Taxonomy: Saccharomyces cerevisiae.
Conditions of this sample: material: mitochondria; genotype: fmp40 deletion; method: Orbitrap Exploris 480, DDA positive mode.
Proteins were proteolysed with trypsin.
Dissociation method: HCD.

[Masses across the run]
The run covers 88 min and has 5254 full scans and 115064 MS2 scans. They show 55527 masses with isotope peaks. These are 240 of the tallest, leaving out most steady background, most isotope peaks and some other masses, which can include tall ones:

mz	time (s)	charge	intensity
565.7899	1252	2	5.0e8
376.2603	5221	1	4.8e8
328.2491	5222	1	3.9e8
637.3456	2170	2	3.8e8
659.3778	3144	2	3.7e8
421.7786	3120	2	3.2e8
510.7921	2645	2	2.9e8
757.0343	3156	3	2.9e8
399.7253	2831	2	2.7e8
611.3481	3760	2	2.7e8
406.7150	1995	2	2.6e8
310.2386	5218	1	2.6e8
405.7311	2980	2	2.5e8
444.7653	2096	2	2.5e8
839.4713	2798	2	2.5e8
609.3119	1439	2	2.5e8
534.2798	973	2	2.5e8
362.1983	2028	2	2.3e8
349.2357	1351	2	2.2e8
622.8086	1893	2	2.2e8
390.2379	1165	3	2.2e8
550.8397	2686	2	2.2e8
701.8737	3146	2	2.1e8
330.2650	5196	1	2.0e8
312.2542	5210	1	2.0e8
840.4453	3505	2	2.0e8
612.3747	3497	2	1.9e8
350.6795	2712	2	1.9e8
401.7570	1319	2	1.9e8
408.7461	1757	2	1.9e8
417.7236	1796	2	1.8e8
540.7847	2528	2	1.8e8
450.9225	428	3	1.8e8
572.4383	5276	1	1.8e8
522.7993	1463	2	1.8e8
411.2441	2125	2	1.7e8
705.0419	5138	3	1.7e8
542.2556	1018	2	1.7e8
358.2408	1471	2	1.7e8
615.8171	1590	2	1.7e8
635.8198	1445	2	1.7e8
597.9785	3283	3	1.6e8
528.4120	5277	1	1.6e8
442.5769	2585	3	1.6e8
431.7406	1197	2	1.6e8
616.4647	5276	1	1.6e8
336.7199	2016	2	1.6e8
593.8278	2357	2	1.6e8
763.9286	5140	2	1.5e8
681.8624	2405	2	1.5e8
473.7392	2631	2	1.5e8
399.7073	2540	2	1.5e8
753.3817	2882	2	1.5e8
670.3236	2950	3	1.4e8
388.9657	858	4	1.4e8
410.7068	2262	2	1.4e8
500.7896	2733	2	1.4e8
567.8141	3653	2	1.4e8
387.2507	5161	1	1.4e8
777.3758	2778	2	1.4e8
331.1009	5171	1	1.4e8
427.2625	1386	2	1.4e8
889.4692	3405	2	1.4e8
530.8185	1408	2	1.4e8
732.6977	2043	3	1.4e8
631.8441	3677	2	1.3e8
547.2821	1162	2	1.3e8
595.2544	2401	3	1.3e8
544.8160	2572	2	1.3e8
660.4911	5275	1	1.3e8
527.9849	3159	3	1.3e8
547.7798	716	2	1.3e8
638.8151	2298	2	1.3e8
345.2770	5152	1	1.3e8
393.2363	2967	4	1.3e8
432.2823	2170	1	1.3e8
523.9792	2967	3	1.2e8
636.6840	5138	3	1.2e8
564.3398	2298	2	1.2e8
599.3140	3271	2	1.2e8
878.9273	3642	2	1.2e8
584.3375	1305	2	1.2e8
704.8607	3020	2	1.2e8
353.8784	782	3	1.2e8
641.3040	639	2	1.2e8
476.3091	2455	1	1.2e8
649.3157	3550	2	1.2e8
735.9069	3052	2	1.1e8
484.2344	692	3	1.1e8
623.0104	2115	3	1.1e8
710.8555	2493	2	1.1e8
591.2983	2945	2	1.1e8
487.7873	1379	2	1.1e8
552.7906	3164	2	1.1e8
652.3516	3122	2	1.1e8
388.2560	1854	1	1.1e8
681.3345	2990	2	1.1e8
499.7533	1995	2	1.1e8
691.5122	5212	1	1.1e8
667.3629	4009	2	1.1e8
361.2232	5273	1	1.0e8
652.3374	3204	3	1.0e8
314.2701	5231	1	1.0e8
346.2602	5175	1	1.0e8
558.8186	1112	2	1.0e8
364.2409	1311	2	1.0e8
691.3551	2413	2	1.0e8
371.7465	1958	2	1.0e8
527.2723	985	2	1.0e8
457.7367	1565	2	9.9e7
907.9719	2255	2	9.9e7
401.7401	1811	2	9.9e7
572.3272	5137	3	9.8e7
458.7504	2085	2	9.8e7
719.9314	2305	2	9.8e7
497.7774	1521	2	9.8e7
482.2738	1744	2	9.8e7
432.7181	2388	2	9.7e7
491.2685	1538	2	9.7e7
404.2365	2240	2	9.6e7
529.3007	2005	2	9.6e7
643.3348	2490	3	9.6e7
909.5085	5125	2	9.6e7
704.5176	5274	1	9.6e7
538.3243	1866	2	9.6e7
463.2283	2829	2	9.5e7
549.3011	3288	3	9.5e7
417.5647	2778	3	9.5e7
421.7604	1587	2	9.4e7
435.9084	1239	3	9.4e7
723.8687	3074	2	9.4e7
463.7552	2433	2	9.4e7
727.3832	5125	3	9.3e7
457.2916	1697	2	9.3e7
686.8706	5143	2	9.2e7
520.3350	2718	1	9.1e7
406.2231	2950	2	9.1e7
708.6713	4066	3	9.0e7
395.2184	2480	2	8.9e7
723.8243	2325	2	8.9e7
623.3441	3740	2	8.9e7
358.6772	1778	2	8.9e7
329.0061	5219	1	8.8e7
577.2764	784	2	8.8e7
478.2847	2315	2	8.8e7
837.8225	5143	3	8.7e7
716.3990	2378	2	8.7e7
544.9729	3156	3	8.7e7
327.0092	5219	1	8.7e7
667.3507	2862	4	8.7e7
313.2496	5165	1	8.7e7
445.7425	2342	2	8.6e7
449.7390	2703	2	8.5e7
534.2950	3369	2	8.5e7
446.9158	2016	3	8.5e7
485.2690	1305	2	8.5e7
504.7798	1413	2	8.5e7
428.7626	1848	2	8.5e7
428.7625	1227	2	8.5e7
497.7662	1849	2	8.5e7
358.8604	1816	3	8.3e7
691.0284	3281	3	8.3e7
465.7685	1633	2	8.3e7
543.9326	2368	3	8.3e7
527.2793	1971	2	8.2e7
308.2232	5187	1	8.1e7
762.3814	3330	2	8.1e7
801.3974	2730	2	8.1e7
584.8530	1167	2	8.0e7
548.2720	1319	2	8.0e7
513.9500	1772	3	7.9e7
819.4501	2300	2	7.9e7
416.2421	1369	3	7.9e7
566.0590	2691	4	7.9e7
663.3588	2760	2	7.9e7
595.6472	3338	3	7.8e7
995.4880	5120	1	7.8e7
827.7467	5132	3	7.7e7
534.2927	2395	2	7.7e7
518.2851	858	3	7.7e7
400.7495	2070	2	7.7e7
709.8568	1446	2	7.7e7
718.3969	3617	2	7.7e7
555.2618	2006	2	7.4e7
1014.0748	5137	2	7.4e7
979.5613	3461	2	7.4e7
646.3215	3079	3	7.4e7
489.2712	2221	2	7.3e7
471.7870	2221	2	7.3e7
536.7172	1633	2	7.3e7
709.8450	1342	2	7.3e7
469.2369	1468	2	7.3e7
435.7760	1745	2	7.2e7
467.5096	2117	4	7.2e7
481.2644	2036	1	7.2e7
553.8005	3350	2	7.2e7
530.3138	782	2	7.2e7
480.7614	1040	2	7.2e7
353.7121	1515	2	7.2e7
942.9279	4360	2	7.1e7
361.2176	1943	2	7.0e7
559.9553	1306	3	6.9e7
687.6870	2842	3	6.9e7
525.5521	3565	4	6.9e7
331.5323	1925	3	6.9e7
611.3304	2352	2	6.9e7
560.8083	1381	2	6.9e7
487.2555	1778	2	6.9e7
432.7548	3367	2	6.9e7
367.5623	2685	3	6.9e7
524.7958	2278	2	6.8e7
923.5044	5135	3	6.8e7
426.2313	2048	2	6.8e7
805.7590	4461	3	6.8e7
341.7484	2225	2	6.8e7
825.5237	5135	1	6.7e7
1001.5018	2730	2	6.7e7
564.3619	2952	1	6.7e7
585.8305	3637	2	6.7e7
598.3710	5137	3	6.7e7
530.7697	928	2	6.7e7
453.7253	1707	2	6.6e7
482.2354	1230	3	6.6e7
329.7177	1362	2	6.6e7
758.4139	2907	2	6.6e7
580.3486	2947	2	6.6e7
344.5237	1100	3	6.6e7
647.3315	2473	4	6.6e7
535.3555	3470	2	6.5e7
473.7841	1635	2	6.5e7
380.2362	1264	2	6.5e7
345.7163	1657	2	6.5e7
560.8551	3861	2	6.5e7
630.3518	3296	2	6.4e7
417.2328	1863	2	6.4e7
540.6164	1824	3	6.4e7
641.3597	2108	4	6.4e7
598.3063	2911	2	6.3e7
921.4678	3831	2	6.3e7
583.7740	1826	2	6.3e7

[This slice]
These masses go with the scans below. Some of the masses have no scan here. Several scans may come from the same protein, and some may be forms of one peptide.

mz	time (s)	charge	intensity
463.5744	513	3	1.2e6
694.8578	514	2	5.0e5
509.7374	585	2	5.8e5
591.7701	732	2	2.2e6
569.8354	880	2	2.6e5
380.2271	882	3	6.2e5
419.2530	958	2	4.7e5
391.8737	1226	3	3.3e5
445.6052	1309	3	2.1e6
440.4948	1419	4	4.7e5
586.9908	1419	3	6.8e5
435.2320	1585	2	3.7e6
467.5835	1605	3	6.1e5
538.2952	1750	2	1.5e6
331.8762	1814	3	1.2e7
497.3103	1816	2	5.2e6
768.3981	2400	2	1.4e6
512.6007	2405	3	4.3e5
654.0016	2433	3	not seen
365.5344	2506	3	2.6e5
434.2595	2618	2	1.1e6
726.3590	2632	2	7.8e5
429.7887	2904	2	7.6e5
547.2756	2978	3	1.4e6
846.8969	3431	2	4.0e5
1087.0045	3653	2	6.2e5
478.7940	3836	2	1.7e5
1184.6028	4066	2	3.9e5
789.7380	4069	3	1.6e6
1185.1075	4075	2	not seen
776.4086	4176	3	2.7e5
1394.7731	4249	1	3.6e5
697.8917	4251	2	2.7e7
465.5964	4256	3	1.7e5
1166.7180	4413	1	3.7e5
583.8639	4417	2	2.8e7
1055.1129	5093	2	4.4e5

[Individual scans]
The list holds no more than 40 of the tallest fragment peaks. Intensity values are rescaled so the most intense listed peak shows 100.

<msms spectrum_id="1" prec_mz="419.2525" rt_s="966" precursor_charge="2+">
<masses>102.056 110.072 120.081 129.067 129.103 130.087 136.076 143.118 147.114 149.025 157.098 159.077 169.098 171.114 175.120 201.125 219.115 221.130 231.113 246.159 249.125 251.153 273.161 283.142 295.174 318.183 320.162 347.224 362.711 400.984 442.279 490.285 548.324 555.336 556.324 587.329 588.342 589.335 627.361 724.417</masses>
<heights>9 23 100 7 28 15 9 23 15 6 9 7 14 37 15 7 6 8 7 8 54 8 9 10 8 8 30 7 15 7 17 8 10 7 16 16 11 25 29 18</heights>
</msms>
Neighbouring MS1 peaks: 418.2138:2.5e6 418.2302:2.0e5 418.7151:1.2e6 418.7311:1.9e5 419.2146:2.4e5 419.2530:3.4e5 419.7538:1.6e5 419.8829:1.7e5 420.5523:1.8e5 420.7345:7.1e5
Top candidate: IPANPVAR (confident)
From: Threonylcarbamoyl-AMP synthase (SUA5, P32579)
Peak labels:
175.120	y1
246.159	y2
362.711	y7++
442.279	y4
556.324	y5
627.361	y6
724.417	y7

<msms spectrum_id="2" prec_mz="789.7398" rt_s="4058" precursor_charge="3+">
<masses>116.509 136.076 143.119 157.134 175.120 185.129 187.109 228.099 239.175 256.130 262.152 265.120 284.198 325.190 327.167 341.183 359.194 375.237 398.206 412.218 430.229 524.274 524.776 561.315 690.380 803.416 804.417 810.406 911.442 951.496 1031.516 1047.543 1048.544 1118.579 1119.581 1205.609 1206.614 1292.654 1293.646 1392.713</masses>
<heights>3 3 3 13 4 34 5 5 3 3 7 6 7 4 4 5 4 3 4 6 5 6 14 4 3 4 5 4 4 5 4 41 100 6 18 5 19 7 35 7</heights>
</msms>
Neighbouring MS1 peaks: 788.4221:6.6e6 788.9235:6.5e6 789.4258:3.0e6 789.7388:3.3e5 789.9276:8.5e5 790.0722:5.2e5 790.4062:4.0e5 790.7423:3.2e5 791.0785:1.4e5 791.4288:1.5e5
Top candidate: EYLSDFHPAIIGLTGTYDQVK (tentative)
From: Protein SCO2, mitochondrial (SCO2, P38072), if the peptide is right
Peak labels:
136.076	Imm-Y
265.120	a2
810.406	y7
911.442	y8
1119.581	y20++
Another precursor seems to contribute: LAVSSAPFNQWLSR (2+, m/z 788.42): y1 175.120, b2 185.129, y2 262.152, b3 284.198, y3 375.237, y4 561.315, y6 803.416, y8 1047.543, y9 1118.579, y10 1205.609

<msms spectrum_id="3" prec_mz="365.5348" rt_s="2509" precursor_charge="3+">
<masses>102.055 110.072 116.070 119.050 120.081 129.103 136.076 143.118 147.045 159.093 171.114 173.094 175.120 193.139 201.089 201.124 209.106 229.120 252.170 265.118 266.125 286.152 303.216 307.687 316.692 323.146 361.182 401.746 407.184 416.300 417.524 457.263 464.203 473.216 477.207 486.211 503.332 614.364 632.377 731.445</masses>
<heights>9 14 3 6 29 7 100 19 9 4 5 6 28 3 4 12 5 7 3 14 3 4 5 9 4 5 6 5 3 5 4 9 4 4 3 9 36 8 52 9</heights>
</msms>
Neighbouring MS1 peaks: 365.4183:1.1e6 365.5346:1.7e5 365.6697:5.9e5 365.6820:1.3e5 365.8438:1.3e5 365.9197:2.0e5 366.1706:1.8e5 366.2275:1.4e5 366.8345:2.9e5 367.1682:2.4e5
Top candidate: YEAVESLKR (confident)
From: Isocitrate dehydrogenase [NAD] subunit 1, mitochondrial (IDH1, P28834)
Peak labels:
102.055	Imm-E
136.076	Imm-Y
143.118	internal AV-CO
171.114	internal AV
173.094	internal EA-CO
175.120	y1
201.089	internal EA
201.124	internal SL
229.120	internal VE
252.170	y4++
265.118	a2
303.216	y2
307.687	y5-H2O++
316.692	y5++
401.746	y7++
416.300	y3
457.263	y8-H2O++
503.332	y4
614.364	y5-H2O
632.377	y5
731.445	y6

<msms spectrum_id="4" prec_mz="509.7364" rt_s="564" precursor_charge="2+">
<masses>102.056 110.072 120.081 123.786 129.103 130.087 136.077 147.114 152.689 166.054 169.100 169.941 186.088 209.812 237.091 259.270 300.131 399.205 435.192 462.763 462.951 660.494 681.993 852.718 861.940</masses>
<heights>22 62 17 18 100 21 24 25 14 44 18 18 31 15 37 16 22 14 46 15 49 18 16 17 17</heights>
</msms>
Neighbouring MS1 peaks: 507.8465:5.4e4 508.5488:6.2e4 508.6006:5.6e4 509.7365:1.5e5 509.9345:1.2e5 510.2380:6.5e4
Top candidate: GQNVANPTAM(+15.99) (confident)
From: Isocitrate dehydrogenase [NAD] subunit 1, mitochondrial (IDH1, P28834)
Peak labels:
102.056	y1-CH4SO
166.054	y1
186.088	b2
237.091	y2
300.131	b3
435.192	y4

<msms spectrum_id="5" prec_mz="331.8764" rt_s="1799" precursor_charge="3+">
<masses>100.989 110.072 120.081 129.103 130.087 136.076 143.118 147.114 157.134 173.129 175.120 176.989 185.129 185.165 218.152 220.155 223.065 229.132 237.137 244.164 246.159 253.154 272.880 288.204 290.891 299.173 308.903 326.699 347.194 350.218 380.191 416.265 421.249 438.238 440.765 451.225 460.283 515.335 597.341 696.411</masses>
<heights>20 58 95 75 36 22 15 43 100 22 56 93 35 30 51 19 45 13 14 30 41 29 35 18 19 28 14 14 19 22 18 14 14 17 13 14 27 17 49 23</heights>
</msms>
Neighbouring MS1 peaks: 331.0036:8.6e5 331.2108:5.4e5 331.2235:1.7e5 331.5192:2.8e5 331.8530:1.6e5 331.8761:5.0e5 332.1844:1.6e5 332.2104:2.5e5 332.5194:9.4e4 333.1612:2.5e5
Top candidate: IALVHLEAK (confident)
From: Mitochondrial import inner membrane translocase subunit TIM21 (TIM21, P53220)
Peak labels:
110.072	Imm-H
129.103	y1-H2O
130.087	y1-NH3
147.114	y1
157.134	a2
185.129	b2
218.152	y2
299.173	y5++
347.194	y3
350.218	internal LVH
440.765	y8++
460.283	y4
597.341	y5
696.411	y6

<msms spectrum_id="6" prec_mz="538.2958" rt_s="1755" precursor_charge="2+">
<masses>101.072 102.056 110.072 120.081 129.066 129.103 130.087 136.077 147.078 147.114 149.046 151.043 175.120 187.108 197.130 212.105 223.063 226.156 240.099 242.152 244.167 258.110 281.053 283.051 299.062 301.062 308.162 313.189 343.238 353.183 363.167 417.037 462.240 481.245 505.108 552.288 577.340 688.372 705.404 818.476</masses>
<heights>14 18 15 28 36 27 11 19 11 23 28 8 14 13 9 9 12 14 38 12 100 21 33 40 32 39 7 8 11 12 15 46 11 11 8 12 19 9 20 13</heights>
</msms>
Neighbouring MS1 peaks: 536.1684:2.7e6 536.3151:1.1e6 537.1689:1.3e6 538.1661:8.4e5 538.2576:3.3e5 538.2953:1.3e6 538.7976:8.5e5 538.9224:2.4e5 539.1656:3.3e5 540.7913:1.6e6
Top candidate: EQIQAYVPK (confident)
From: Protein SCO2, mitochondrial (SCO2, P38072)
Peak labels:
101.072	Imm-Q
102.056	a1
129.103	y1-H2O
130.087	y1-NH3
136.077	Imm-Y
147.114	y1
197.130	internal VP
226.156	y2-H2O
240.099	b2-H2O
242.152	internal QI
244.167	y2
258.110	b2
313.189	internal IQA
343.238	y3
353.183	b3-H2O
363.167	internal QAY
462.240	internal QAYV
481.245	b4-H2O
552.288	b5-H2O
577.340	y5
688.372	y6-NH3
705.404	y6
818.476	y7

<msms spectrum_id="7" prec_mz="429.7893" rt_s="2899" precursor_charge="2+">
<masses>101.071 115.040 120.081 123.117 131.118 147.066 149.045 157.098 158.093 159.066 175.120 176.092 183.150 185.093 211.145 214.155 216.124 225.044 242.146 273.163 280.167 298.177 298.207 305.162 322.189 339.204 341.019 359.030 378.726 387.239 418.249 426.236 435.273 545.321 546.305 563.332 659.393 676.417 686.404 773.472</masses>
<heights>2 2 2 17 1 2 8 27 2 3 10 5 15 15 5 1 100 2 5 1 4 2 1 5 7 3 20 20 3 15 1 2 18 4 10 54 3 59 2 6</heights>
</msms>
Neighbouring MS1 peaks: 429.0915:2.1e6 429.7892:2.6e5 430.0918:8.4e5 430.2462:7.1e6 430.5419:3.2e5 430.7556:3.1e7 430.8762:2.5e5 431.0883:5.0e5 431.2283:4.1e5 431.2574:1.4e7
Top candidate: IAILTSLK (tentative)
From: Threonylcarbamoyl-AMP synthase (SUA5, P32579), if the peptide is right
Peak labels:
298.207	b3

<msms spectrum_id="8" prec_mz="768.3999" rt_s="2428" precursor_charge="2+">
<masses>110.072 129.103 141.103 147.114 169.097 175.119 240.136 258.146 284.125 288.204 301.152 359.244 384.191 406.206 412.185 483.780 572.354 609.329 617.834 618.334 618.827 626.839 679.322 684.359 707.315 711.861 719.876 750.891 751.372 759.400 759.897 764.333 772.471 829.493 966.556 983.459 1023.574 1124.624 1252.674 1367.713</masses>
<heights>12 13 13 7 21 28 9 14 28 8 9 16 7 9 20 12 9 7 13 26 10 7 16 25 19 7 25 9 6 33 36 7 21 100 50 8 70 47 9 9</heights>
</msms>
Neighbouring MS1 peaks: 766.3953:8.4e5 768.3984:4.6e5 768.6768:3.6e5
Top candidate: PADQTGHGSLNVALR (confident)
From: Isocitrate dehydrogenase [NAD] subunit 1, mitochondrial (IDH1, P28834)
Peak labels:
110.072	Imm-H
141.103	a2
169.097	b2
175.119	y1
240.136	internal GSL-H2O
258.146	internal GSL
284.125	b3
288.204	y2
359.244	y3
384.191	a4
412.185	b4
483.780	y9++
572.354	y5
617.834	y12-H2O++
618.334	y12-NH3++
626.839	y12++
679.322	a7
684.359	y13++
707.315	b7
719.876	y14++
759.400	parent-H2O++
759.897	parent-NH3++
764.333	b8
772.471	y7
829.493	y8
966.556	y9
1023.574	y10
1124.624	y11
1252.674	y12
1367.713	y13

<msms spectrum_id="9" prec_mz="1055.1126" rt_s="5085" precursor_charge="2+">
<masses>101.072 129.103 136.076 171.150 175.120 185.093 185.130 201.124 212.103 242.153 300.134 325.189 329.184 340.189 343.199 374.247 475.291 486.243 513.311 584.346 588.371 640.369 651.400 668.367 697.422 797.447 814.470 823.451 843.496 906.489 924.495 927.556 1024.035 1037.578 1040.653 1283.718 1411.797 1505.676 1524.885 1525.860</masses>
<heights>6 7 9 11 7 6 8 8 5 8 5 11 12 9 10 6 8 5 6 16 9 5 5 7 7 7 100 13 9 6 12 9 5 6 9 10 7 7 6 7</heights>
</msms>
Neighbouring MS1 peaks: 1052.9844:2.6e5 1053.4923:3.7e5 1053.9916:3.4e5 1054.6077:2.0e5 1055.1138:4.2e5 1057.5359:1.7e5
Top candidate: LLVEKNDQQLVKLQNGLR as its M+1 isotope (leaning)
From: Factor arrest protein 10 (FAR10, Q06001), if the peptide is right
Peak labels:
101.072	Imm-Q
175.120	y1
640.369	y11-NH3++
697.422	b6
927.556	y8
1040.653	y9
1411.797	y12
1525.860	y13

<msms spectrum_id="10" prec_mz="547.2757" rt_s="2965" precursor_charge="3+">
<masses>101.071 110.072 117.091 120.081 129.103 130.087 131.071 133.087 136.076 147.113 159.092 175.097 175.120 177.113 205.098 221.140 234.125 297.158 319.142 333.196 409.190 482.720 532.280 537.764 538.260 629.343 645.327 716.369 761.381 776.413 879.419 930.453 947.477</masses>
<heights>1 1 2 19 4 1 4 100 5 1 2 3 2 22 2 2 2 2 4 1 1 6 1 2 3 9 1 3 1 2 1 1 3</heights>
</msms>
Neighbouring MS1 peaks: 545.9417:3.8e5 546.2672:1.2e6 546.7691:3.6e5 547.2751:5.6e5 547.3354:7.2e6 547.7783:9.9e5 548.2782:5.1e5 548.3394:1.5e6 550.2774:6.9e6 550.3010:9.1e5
Top candidate: KEVEQFYAFWHR (fairly confident)
From: Zuotin (ZUO1, P32527)
Peak labels:
101.071	Imm-Q
110.072	Imm-H
120.081	Imm-F
136.076	Imm-Y
159.092	Imm-W
175.120	y1
645.327	y4
716.369	y5
761.381	b6
879.419	y6

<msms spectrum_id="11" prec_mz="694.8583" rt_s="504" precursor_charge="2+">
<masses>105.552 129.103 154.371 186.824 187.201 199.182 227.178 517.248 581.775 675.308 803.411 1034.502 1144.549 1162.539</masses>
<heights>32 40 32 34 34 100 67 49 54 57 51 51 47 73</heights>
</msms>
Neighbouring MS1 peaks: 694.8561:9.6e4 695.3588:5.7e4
Top candidate: LLETEKEADANR (fairly confident)
From: Protein SCO2, mitochondrial (SCO2, P38072)
Peak labels:
199.182	a2
227.178	b2
517.248	y9++
581.775	y10++
675.308	y6
803.411	y7
1144.549	y10-H2O
1162.539	y10

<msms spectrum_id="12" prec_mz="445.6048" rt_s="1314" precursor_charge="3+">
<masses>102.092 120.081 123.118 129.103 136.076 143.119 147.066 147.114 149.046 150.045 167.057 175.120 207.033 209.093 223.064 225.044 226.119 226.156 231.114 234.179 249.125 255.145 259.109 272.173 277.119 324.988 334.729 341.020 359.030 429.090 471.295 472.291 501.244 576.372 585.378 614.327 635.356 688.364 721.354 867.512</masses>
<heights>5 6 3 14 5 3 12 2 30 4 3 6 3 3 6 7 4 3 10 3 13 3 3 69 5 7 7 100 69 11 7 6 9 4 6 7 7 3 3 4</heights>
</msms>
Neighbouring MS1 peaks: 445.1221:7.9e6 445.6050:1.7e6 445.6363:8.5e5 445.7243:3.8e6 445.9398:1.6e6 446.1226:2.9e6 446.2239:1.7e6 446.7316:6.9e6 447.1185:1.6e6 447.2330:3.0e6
Top candidate: NKPKPLWPQVK (fairly confident)
From: Mitochondrial import inner membrane translocase subunit TIM21 (TIM21, P53220)
Peak labels:
129.103	y1-H2O
147.114	y1
226.119	b2-NH3
471.295	y4
867.512	y7

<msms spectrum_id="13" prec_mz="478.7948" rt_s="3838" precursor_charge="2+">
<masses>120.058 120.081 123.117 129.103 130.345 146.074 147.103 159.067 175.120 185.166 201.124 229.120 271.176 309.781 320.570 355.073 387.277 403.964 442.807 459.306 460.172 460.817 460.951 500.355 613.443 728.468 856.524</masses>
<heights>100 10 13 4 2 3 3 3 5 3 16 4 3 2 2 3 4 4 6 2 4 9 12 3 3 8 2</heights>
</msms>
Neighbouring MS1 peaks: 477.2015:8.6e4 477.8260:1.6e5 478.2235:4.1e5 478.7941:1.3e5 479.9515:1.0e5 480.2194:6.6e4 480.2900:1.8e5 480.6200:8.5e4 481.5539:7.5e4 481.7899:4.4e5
Top candidate: DIDLIVIR (confident)
From: Isocitrate dehydrogenase [NAD] subunit 1, mitochondrial (IDH1, P28834)
Peak labels:
175.120	y1
201.124	a2
229.120	b2
271.176	y2-NH3
387.277	y3
500.355	y4
613.443	y5
728.468	y6

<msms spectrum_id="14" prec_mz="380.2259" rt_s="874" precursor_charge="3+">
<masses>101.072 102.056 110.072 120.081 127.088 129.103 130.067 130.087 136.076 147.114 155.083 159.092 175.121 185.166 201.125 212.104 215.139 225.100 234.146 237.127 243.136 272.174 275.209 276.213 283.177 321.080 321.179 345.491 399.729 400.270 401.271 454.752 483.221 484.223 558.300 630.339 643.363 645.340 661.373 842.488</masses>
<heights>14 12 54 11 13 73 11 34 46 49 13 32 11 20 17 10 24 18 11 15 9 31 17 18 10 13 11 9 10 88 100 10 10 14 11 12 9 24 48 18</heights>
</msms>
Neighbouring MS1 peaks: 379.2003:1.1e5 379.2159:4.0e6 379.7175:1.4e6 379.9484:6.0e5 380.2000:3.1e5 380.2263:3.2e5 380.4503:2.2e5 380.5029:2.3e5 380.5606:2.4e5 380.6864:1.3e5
Top candidate: LVQHNILSSK (fairly confident)
From: Mitochondrial MRF1 N(5)-glutamine methyltransferase MTQ1 (MTQ1, P53944)
Peak labels:
101.072	Imm-Q
110.072	Imm-H
129.103	y1-H2O
130.087	y1-NH3
147.114	y1
185.166	a2
234.146	y2
321.179	y3
399.729	y7++
454.752	y8-H2O++

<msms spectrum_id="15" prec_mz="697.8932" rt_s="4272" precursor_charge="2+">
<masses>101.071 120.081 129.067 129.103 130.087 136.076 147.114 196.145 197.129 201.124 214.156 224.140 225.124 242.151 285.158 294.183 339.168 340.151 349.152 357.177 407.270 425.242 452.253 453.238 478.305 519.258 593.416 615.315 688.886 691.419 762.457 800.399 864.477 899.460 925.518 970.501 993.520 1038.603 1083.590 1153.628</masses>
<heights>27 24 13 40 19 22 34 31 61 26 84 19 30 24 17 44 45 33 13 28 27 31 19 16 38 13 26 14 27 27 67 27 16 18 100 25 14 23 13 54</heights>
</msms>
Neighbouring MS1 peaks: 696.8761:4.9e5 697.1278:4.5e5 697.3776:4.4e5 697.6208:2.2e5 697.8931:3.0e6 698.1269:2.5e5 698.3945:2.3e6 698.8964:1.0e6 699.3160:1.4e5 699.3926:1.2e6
Top candidate: QLDIYANVALFK (confident)
From: Isocitrate dehydrogenase [NAD] subunit 1, mitochondrial (IDH1, P28834)
Peak labels:
101.071	a1
120.081	Imm-F
129.103	y1-H2O
130.087	y1-NH3
136.076	Imm-Y
147.114	y1
214.156	a2
224.140	b2-H2O
225.124	b2-NH3
242.151	b2
285.158	internal ANV
294.183	y2
339.168	b3-H2O
340.151	b3-NH3
349.152	internal YAN
357.177	b3
407.270	y3
452.253	b4-H2O
453.238	b4-NH3
478.305	y4
615.315	b5-H2O
688.886	parent-H2O++
691.419	y6
762.457	y7
800.399	b7-H2O
899.460	b8-H2O
925.518	y8
970.501	b9-H2O
1038.603	y9
1083.590	b10-H2O
1153.628	y10

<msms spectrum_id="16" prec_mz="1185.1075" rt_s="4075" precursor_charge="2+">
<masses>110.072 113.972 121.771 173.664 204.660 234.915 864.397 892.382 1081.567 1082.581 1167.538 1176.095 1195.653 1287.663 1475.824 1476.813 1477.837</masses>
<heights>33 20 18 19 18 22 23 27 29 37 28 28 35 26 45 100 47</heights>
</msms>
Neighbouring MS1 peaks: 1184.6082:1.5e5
Top candidate: EYLSDFHPAIIGLTGTYDQVK as its M+2 isotope (tentative)
From: Protein SCO2, mitochondrial (SCO2, P38072), if the peptide is right
Peak labels:
110.072	Imm-H
892.382	b7
1081.567	y10
1475.824	y14

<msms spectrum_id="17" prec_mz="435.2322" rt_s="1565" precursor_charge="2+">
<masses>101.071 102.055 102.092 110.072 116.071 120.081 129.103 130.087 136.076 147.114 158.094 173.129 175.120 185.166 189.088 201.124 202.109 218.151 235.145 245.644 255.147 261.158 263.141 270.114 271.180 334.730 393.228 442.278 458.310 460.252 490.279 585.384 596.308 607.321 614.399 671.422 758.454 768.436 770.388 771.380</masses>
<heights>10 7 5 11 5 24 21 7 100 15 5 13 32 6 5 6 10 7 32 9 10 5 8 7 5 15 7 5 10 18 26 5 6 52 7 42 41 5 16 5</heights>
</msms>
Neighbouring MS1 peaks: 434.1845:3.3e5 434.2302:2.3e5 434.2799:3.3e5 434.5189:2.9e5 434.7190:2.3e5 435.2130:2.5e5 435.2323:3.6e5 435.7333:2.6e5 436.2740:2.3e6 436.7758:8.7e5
Top candidate: VYFSTPR (confident)
From: Protein SCO2, mitochondrial (SCO2, P38072)
Peak labels:
120.081	Imm-F
136.076	Imm-Y
158.094	y1-NH3
175.120	y1
189.088	internal ST
235.145	a2
255.147	y2-NH3
263.141	b2
460.252	y4
607.321	y5
770.388	y6

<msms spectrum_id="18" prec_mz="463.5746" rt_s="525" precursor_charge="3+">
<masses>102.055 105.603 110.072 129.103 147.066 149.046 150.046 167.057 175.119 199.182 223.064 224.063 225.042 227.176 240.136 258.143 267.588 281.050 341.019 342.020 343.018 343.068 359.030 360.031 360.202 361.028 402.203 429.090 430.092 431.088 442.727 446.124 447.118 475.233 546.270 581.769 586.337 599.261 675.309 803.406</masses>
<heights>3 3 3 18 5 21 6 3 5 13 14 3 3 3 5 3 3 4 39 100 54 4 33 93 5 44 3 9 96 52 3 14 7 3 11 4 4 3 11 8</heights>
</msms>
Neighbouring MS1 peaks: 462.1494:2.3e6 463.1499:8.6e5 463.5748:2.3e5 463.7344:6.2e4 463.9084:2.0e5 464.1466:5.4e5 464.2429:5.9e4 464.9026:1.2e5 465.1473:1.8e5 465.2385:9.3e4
The same neutral mass as scan 11, in a different charge state and at about the same time. Recurring here: scan 11's b2, y6, y7 and y10++.
Top candidate: LLETEKEADANR (fairly confident)
From: Protein SCO2, mitochondrial (SCO2, P38072)
Peak labels:
102.055	Imm-E
175.119	y1
199.182	a2
227.176	b2
360.202	y3
402.203	y7++
475.233	y4
546.270	y5
581.769	y10++
675.309	y6
803.406	y7

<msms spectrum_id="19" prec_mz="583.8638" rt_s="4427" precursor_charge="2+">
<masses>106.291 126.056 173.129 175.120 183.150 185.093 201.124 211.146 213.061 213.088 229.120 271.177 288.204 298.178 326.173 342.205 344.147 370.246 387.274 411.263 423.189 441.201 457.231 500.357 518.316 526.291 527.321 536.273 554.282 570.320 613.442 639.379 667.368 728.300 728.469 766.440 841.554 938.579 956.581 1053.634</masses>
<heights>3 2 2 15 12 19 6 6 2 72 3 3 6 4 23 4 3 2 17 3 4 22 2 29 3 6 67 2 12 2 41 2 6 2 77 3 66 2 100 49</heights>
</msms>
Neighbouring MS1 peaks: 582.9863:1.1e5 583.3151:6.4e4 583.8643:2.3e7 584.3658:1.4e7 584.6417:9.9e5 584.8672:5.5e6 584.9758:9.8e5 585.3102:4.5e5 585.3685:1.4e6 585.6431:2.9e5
Relative to scan 13, this peptide measures about 210.14 Da heavier. The peaks in common include scan 13's y1, y3, y4, y5 and y6.
Top candidate: IPDIDLIVIR (confident)
From: Isocitrate dehydrogenase [NAD] subunit 1, mitochondrial (IDH1, P28834)
Peak labels:
175.120	y1
183.150	a2
185.093	internal PD-CO
201.124	internal DI-CO
211.146	b2
213.088	internal PD
229.120	internal DI
271.177	y2-NH3
288.204	y2
298.178	a3
326.173	b3
342.205	internal IDL
344.147	internal DID
370.246	y3-NH3
387.274	y3
441.201	internal PDID
457.231	internal DIDL
500.357	y4
518.316	y9-H2O++
526.291	a5
527.321	y9++
536.273	b5-H2O
554.282	b5
613.442	y5
667.368	b6
728.469	y6
841.554	y7
938.579	y8-H2O
956.581	y8
1053.634	y9

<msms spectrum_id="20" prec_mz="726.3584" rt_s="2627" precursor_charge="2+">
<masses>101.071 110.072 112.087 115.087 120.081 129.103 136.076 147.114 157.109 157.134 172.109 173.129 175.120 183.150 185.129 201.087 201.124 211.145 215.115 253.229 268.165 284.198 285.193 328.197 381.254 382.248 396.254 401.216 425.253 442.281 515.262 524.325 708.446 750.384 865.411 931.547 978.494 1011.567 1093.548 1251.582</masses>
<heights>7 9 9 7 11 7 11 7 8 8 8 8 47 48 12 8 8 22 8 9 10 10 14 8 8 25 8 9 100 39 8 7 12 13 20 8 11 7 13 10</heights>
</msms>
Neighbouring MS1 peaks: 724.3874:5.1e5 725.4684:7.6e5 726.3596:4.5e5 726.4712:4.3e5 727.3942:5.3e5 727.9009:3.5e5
Top candidate: LSGTDLDTFTPER (confident)
From: Genetic interactor of prohibitin 5, mitochondrial (GEP5, Q12393)
Peak labels:
112.087	Imm-R-NH3
120.081	Imm-F
157.109	y1-H2O
173.129	a2
175.120	y1
201.124	b2
401.216	y3
750.384	y6
865.411	y7
978.494	y8
1251.582	y11

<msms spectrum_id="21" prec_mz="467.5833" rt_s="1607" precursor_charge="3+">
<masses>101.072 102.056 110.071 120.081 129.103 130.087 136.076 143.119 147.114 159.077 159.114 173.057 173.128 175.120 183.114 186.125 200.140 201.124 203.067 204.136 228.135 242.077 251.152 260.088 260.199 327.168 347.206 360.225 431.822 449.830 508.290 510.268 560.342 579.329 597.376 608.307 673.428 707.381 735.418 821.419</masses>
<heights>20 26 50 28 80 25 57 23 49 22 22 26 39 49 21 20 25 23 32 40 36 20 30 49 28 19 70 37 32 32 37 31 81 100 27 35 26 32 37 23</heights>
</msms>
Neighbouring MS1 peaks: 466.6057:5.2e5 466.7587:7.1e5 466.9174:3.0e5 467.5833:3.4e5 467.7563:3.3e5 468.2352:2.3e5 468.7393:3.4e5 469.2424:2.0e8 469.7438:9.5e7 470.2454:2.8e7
Top candidate: LNHLGLNEYATR (tentative)
From: Isocitrate dehydrogenase [NAD] subunit 1, mitochondrial (IDH1, P28834), if the peptide is right
Peak labels:
102.056	Imm-E
110.071	Imm-H
136.076	Imm-Y
175.120	y1
200.140	a2
228.135	b2
347.206	y3
510.268	y4

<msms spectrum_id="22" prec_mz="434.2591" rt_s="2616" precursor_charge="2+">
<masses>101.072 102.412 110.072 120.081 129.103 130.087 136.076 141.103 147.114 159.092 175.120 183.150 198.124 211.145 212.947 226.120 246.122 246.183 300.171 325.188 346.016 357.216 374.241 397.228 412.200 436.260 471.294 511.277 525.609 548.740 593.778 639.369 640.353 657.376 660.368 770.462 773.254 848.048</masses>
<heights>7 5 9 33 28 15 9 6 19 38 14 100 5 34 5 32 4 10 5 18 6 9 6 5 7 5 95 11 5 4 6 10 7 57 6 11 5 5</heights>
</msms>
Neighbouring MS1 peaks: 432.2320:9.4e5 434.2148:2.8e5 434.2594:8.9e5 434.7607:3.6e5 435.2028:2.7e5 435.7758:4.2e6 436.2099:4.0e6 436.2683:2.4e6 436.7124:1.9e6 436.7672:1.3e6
Top candidate: PLWPQVK (confident)
From: Mitochondrial import inner membrane translocase subunit TIM21 (TIM21, P53220)
Peak labels:
101.072	Imm-Q
129.103	y1-H2O
130.087	y1-NH3
147.114	y1
159.092	Imm-W
183.150	a2
198.124	internal PQ-CO
211.145	b2
226.120	internal PQ
246.183	y2
300.171	internal LW
325.188	internal PQV
357.216	y3-NH3
374.241	y3
397.228	b3
412.200	internal WPQ
471.294	y4
640.353	y5-NH3
657.376	y5
770.462	y6

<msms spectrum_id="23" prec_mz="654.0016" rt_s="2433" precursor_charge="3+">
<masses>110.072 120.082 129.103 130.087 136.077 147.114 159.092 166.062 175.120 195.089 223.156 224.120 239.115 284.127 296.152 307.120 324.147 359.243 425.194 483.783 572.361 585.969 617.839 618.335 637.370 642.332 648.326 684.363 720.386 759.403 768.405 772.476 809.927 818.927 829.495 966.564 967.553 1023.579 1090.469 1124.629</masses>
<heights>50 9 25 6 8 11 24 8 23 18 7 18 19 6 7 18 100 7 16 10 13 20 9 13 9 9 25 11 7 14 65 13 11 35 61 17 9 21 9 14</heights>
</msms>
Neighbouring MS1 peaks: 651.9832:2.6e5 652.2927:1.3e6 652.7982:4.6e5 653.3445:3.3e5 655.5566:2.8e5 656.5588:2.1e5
Compared with scan 8, this peptide measures about 424.20 Da heavier. Shared peaks include scan 8's y5, y7, y8, y9, y9++, y10, y11 and y13++.
Top candidate: WHTPADQTGHGSLNVALR (confident)
From: Isocitrate dehydrogenase [NAD] subunit 1, mitochondrial (IDH1, P28834)
Peak labels:
110.072	Imm-H
159.092	Imm-W
175.120	y1
195.089	internal GH
239.115	internal HT
284.127	internal PAD
296.152	a2
324.147	b2
359.243	y3
425.194	b3
483.783	y9++
572.361	y5
617.839	y12-H2O++
618.335	y12-NH3++
648.326	parent-NH3+++
684.363	y13++
759.403	y15-H2O++
768.405	y15++
772.476	y7
809.927	y16-H2O++
818.927	y16++
829.495	y8
966.564	y9
1023.579	y10
1124.629	y11

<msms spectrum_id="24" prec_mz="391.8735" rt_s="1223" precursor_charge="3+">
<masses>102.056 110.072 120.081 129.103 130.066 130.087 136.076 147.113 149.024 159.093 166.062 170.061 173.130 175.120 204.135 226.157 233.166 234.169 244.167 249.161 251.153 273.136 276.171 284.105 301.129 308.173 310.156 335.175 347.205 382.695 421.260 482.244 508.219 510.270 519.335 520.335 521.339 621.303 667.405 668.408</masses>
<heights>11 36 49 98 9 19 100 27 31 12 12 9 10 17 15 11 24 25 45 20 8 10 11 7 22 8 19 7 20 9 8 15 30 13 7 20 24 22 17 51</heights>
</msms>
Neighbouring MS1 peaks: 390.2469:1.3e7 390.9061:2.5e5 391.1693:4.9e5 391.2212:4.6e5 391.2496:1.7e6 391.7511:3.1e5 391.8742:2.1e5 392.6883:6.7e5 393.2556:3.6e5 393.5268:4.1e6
Top candidate: HLGLNEYATR (confident)
From: Isocitrate dehydrogenase [NAD] subunit 1, mitochondrial (IDH1, P28834)
Peak labels:
102.056	Imm-E
110.072	Imm-H
136.076	Imm-Y
175.120	y1
251.153	b2
276.171	y2
308.173	b3
347.205	y3
421.260	b4
510.270	y4
621.303	y5-H2O

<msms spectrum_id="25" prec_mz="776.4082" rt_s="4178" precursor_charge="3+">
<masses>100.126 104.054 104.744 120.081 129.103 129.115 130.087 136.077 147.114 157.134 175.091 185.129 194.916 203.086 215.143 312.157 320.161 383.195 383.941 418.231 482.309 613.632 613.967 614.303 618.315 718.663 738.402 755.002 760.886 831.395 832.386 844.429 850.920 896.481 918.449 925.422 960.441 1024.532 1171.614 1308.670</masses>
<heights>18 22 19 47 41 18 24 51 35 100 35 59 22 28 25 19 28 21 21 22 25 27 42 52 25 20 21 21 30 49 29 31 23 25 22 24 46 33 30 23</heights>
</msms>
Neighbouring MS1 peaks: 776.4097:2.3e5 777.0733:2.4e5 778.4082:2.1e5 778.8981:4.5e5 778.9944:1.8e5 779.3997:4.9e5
Top candidate: ALESIIYQTHFQWNNPLPR (fairly confident)
From: Genetic interactor of prohibitin 5, mitochondrial (GEP5, Q12393)
Peak labels:
120.081	Imm-F
129.115	Imm-R
136.077	Imm-Y
157.134	a2
185.129	b2
383.195	b4-H2O
482.309	y4
760.886	y12-NH3++
850.920	y13++
896.481	y7
1024.532	y8
1171.614	y9
1308.670	y10

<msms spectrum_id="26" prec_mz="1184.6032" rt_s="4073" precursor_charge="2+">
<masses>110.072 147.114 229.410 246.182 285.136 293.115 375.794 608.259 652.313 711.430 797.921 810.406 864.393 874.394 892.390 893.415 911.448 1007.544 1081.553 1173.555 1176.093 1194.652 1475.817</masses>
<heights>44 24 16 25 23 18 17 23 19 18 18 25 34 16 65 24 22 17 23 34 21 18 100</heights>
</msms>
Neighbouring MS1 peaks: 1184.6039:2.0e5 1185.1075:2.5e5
Top candidate: EYLSDFHPAIIGLTGTYDQVK as its M+1 isotope (fairly confident)
From: Protein SCO2, mitochondrial (SCO2, P38072)
Peak labels:
110.072	Imm-H
147.114	y1
246.182	y2
285.136	internal FH
293.115	b2
608.259	b5
810.406	y7
864.393	a7
892.390	b7
911.448	y8
1081.553	y10
1173.555	b10
1194.652	y11
1475.817	y14

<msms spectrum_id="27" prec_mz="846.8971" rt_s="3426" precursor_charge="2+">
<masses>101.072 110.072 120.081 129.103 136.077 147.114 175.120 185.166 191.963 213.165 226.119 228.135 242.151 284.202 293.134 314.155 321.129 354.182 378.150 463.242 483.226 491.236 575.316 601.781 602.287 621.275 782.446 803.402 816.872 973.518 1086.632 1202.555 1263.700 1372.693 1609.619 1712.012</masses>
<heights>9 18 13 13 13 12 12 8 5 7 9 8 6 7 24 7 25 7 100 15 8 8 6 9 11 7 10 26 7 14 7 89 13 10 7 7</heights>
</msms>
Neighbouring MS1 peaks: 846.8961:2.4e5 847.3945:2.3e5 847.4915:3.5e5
Top candidate: (+42.01)-MFGLPQQEVSEEEK (fairly confident)
From: Mitochondrial import receptor subunit TOM5 (TOM5, P80967)
Peak labels:
101.072	Imm-Q
120.081	Imm-F
129.103	y1-H2O
147.114	y1
226.119	internal PQ
293.134	a2
321.129	b2
354.182	internal PQQ
378.150	b3
463.242	a4
491.236	b4
601.781	y10++
602.287	y10++ 13C
621.275	y5
1202.555	y10
1372.693	y12

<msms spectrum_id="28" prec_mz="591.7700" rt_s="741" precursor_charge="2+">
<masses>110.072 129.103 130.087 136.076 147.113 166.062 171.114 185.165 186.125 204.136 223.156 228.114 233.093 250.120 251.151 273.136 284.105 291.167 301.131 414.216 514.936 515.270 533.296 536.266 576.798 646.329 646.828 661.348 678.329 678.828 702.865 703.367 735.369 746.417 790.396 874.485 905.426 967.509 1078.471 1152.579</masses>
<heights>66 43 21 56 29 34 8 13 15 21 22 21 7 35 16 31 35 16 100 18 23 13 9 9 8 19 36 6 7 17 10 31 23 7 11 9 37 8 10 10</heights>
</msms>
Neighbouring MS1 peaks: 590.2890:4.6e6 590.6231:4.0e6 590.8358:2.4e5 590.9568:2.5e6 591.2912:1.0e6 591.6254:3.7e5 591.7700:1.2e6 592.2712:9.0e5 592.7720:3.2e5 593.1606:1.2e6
Top candidate: NYDEQSGLEK (confident)
From: Protein SCO2, mitochondrial (SCO2, P38072)
Peak labels:
129.103	y1-H2O
130.087	y1-NH3
136.076	Imm-Y
147.113	y1
250.120	a2
533.296	y5
661.348	y6
790.396	y7
905.426	y8

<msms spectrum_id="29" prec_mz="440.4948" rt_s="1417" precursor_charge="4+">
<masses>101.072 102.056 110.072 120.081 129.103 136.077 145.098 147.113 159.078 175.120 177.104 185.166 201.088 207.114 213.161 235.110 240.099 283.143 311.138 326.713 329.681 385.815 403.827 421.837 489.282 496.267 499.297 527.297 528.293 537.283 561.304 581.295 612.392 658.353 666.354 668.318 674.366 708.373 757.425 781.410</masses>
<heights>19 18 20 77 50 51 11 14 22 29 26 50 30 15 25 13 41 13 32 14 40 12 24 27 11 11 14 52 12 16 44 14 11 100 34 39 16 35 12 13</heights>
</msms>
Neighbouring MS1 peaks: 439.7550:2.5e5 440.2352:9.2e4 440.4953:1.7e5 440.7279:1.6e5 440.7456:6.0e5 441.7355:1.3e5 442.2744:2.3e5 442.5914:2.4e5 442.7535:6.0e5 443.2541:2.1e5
Top candidate: IREQIQAYVPKEER (fairly confident)
From: Protein SCO2, mitochondrial (SCO2, P38072)
Peak labels:
101.072	Imm-Q
102.056	Imm-E
136.077	Imm-Y
175.120	y1
329.681	y5++
496.267	y8++
527.297	b4
561.304	y4
658.353	y5
757.425	y6

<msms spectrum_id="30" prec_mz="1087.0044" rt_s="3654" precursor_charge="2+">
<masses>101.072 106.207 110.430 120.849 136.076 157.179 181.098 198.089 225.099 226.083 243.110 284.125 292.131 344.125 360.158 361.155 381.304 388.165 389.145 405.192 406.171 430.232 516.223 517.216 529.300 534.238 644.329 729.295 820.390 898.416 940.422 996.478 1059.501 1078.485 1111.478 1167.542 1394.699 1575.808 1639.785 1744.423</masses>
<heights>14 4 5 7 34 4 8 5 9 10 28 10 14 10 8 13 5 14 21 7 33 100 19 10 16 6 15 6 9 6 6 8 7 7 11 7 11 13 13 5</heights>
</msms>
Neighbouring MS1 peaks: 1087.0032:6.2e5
Top candidate: QNYQPDFINM(+15.99)YVDVPGEK (fairly confident)
From: Mitochondrial import inner membrane translocase subunit TIM21 (TIM21, P53220)
Peak labels:
101.072	a1
136.076	Imm-Y
225.099	b2-H2O
226.083	b2-NH3
243.110	b2
284.125	internal PGE
292.131	internal YQ
360.158	internal PDF
388.165	b3-H2O
389.145	b3-NH3
406.171	b3
430.232	y4
516.223	b4-H2O
529.300	y5
534.238	b4
644.329	y6
820.390	y14++
1078.485	parent-NH3++
1167.542	y10
1639.785	y14

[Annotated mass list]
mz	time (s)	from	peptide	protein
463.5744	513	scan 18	LLETEKEADANR	SCO2
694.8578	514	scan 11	LLETEKEADANR	SCO2
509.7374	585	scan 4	GQNVANPTAM(+15.99)	IDH1
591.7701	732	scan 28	NYDEQSGLEK	SCO2
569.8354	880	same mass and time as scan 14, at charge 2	LVQHNILSSK	MTQ1
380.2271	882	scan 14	LVQHNILSSK	MTQ1
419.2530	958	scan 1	IPANPVAR	SUA5
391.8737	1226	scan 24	HLGLNEYATR	IDH1
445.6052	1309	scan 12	NKPKPLWPQVK	TIM21
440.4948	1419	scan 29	IREQIQAYVPKEER	SCO2
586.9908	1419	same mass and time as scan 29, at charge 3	IREQIQAYVPKEER	SCO2
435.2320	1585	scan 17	VYFSTPR	SCO2
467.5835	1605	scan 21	LNHLGLNEYATR (uncertain)	IDH1, if the peptide is right
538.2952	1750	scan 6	EQIQAYVPK	SCO2
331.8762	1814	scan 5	IALVHLEAK	TIM21
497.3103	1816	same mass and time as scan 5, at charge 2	IALVHLEAK	TIM21
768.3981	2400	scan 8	PADQTGHGSLNVALR	IDH1
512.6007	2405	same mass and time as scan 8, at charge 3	PADQTGHGSLNVALR	IDH1
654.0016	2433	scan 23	WHTPADQTGHGSLNVALR	IDH1
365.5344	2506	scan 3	YEAVESLKR	IDH1
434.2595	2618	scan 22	PLWPQVK	TIM21
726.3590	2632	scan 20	LSGTDLDTFTPER	GEP5
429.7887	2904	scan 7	IAILTSLK (uncertain)	SUA5, if the peptide is right
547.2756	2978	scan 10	KEVEQFYAFWHR	ZUO1
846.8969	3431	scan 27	(+42.01)-MFGLPQQEVSEEEK	TOM5
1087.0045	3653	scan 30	QNYQPDFINM(+15.99)YVDVPGEK	TIM21
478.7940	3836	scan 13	DIDLIVIR	IDH1
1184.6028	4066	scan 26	EYLSDFHPAIIGLTGTYDQVK as its M+1 isotope	SCO2
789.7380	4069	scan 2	EYLSDFHPAIIGLTGTYDQVK (uncertain)	SCO2, if the peptide is right
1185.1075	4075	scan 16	EYLSDFHPAIIGLTGTYDQVK as its M+2 isotope (uncertain)	SCO2, if the peptide is right
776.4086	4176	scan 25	ALESIIYQTHFQWNNPLPR	GEP5
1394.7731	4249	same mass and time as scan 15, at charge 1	QLDIYANVALFK	IDH1
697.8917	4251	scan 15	QLDIYANVALFK	IDH1
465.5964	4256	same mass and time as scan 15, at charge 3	QLDIYANVALFK	IDH1
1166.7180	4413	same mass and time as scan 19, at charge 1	IPDIDLIVIR	IDH1
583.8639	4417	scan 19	IPDIDLIVIR	IDH1
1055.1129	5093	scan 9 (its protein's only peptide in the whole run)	LLVEKNDQQLVKLQNGLR as its M+1 isotope (uncertain)	FAR10, if the peptide is right (rests on one peptide)

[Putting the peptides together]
- Scans 3, 4, 8, 13, 15, 19, 23 and 24: 8 peptides of Isocitrate dehydrogenase [NAD] subunit 1, mitochondrial (IDH1, P28834). These scans cover residues 75-83, 92-109, 111-122, 131-140, 293-302 and 312-321 of its 360 residues. Scan 21 may belong here too.
- Scans 5, 12, 22 and 30: 4 peptides of Mitochondrial import inner membrane translocase subunit TIM21 (TIM21, P53220). These scans cover residues 59-69, 182-190 and 194-211 of its 239 residues.
- Scans 6, 11, 17, 18, 26, 28 and 29: 6 peptides of Protein SCO2, mitochondrial (SCO2, P38072). These scans cover residues 103-114, 199-219, 227-233 and 265-288 of its 301 residues. Scans 2 and 16 may belong here too.
- Scans 20 and 25: 2 peptides of Genetic interactor of prohibitin 5, mitochondrial (GEP5, Q12393). These scans cover residues 68-86 and 155-167 of its 293 residues.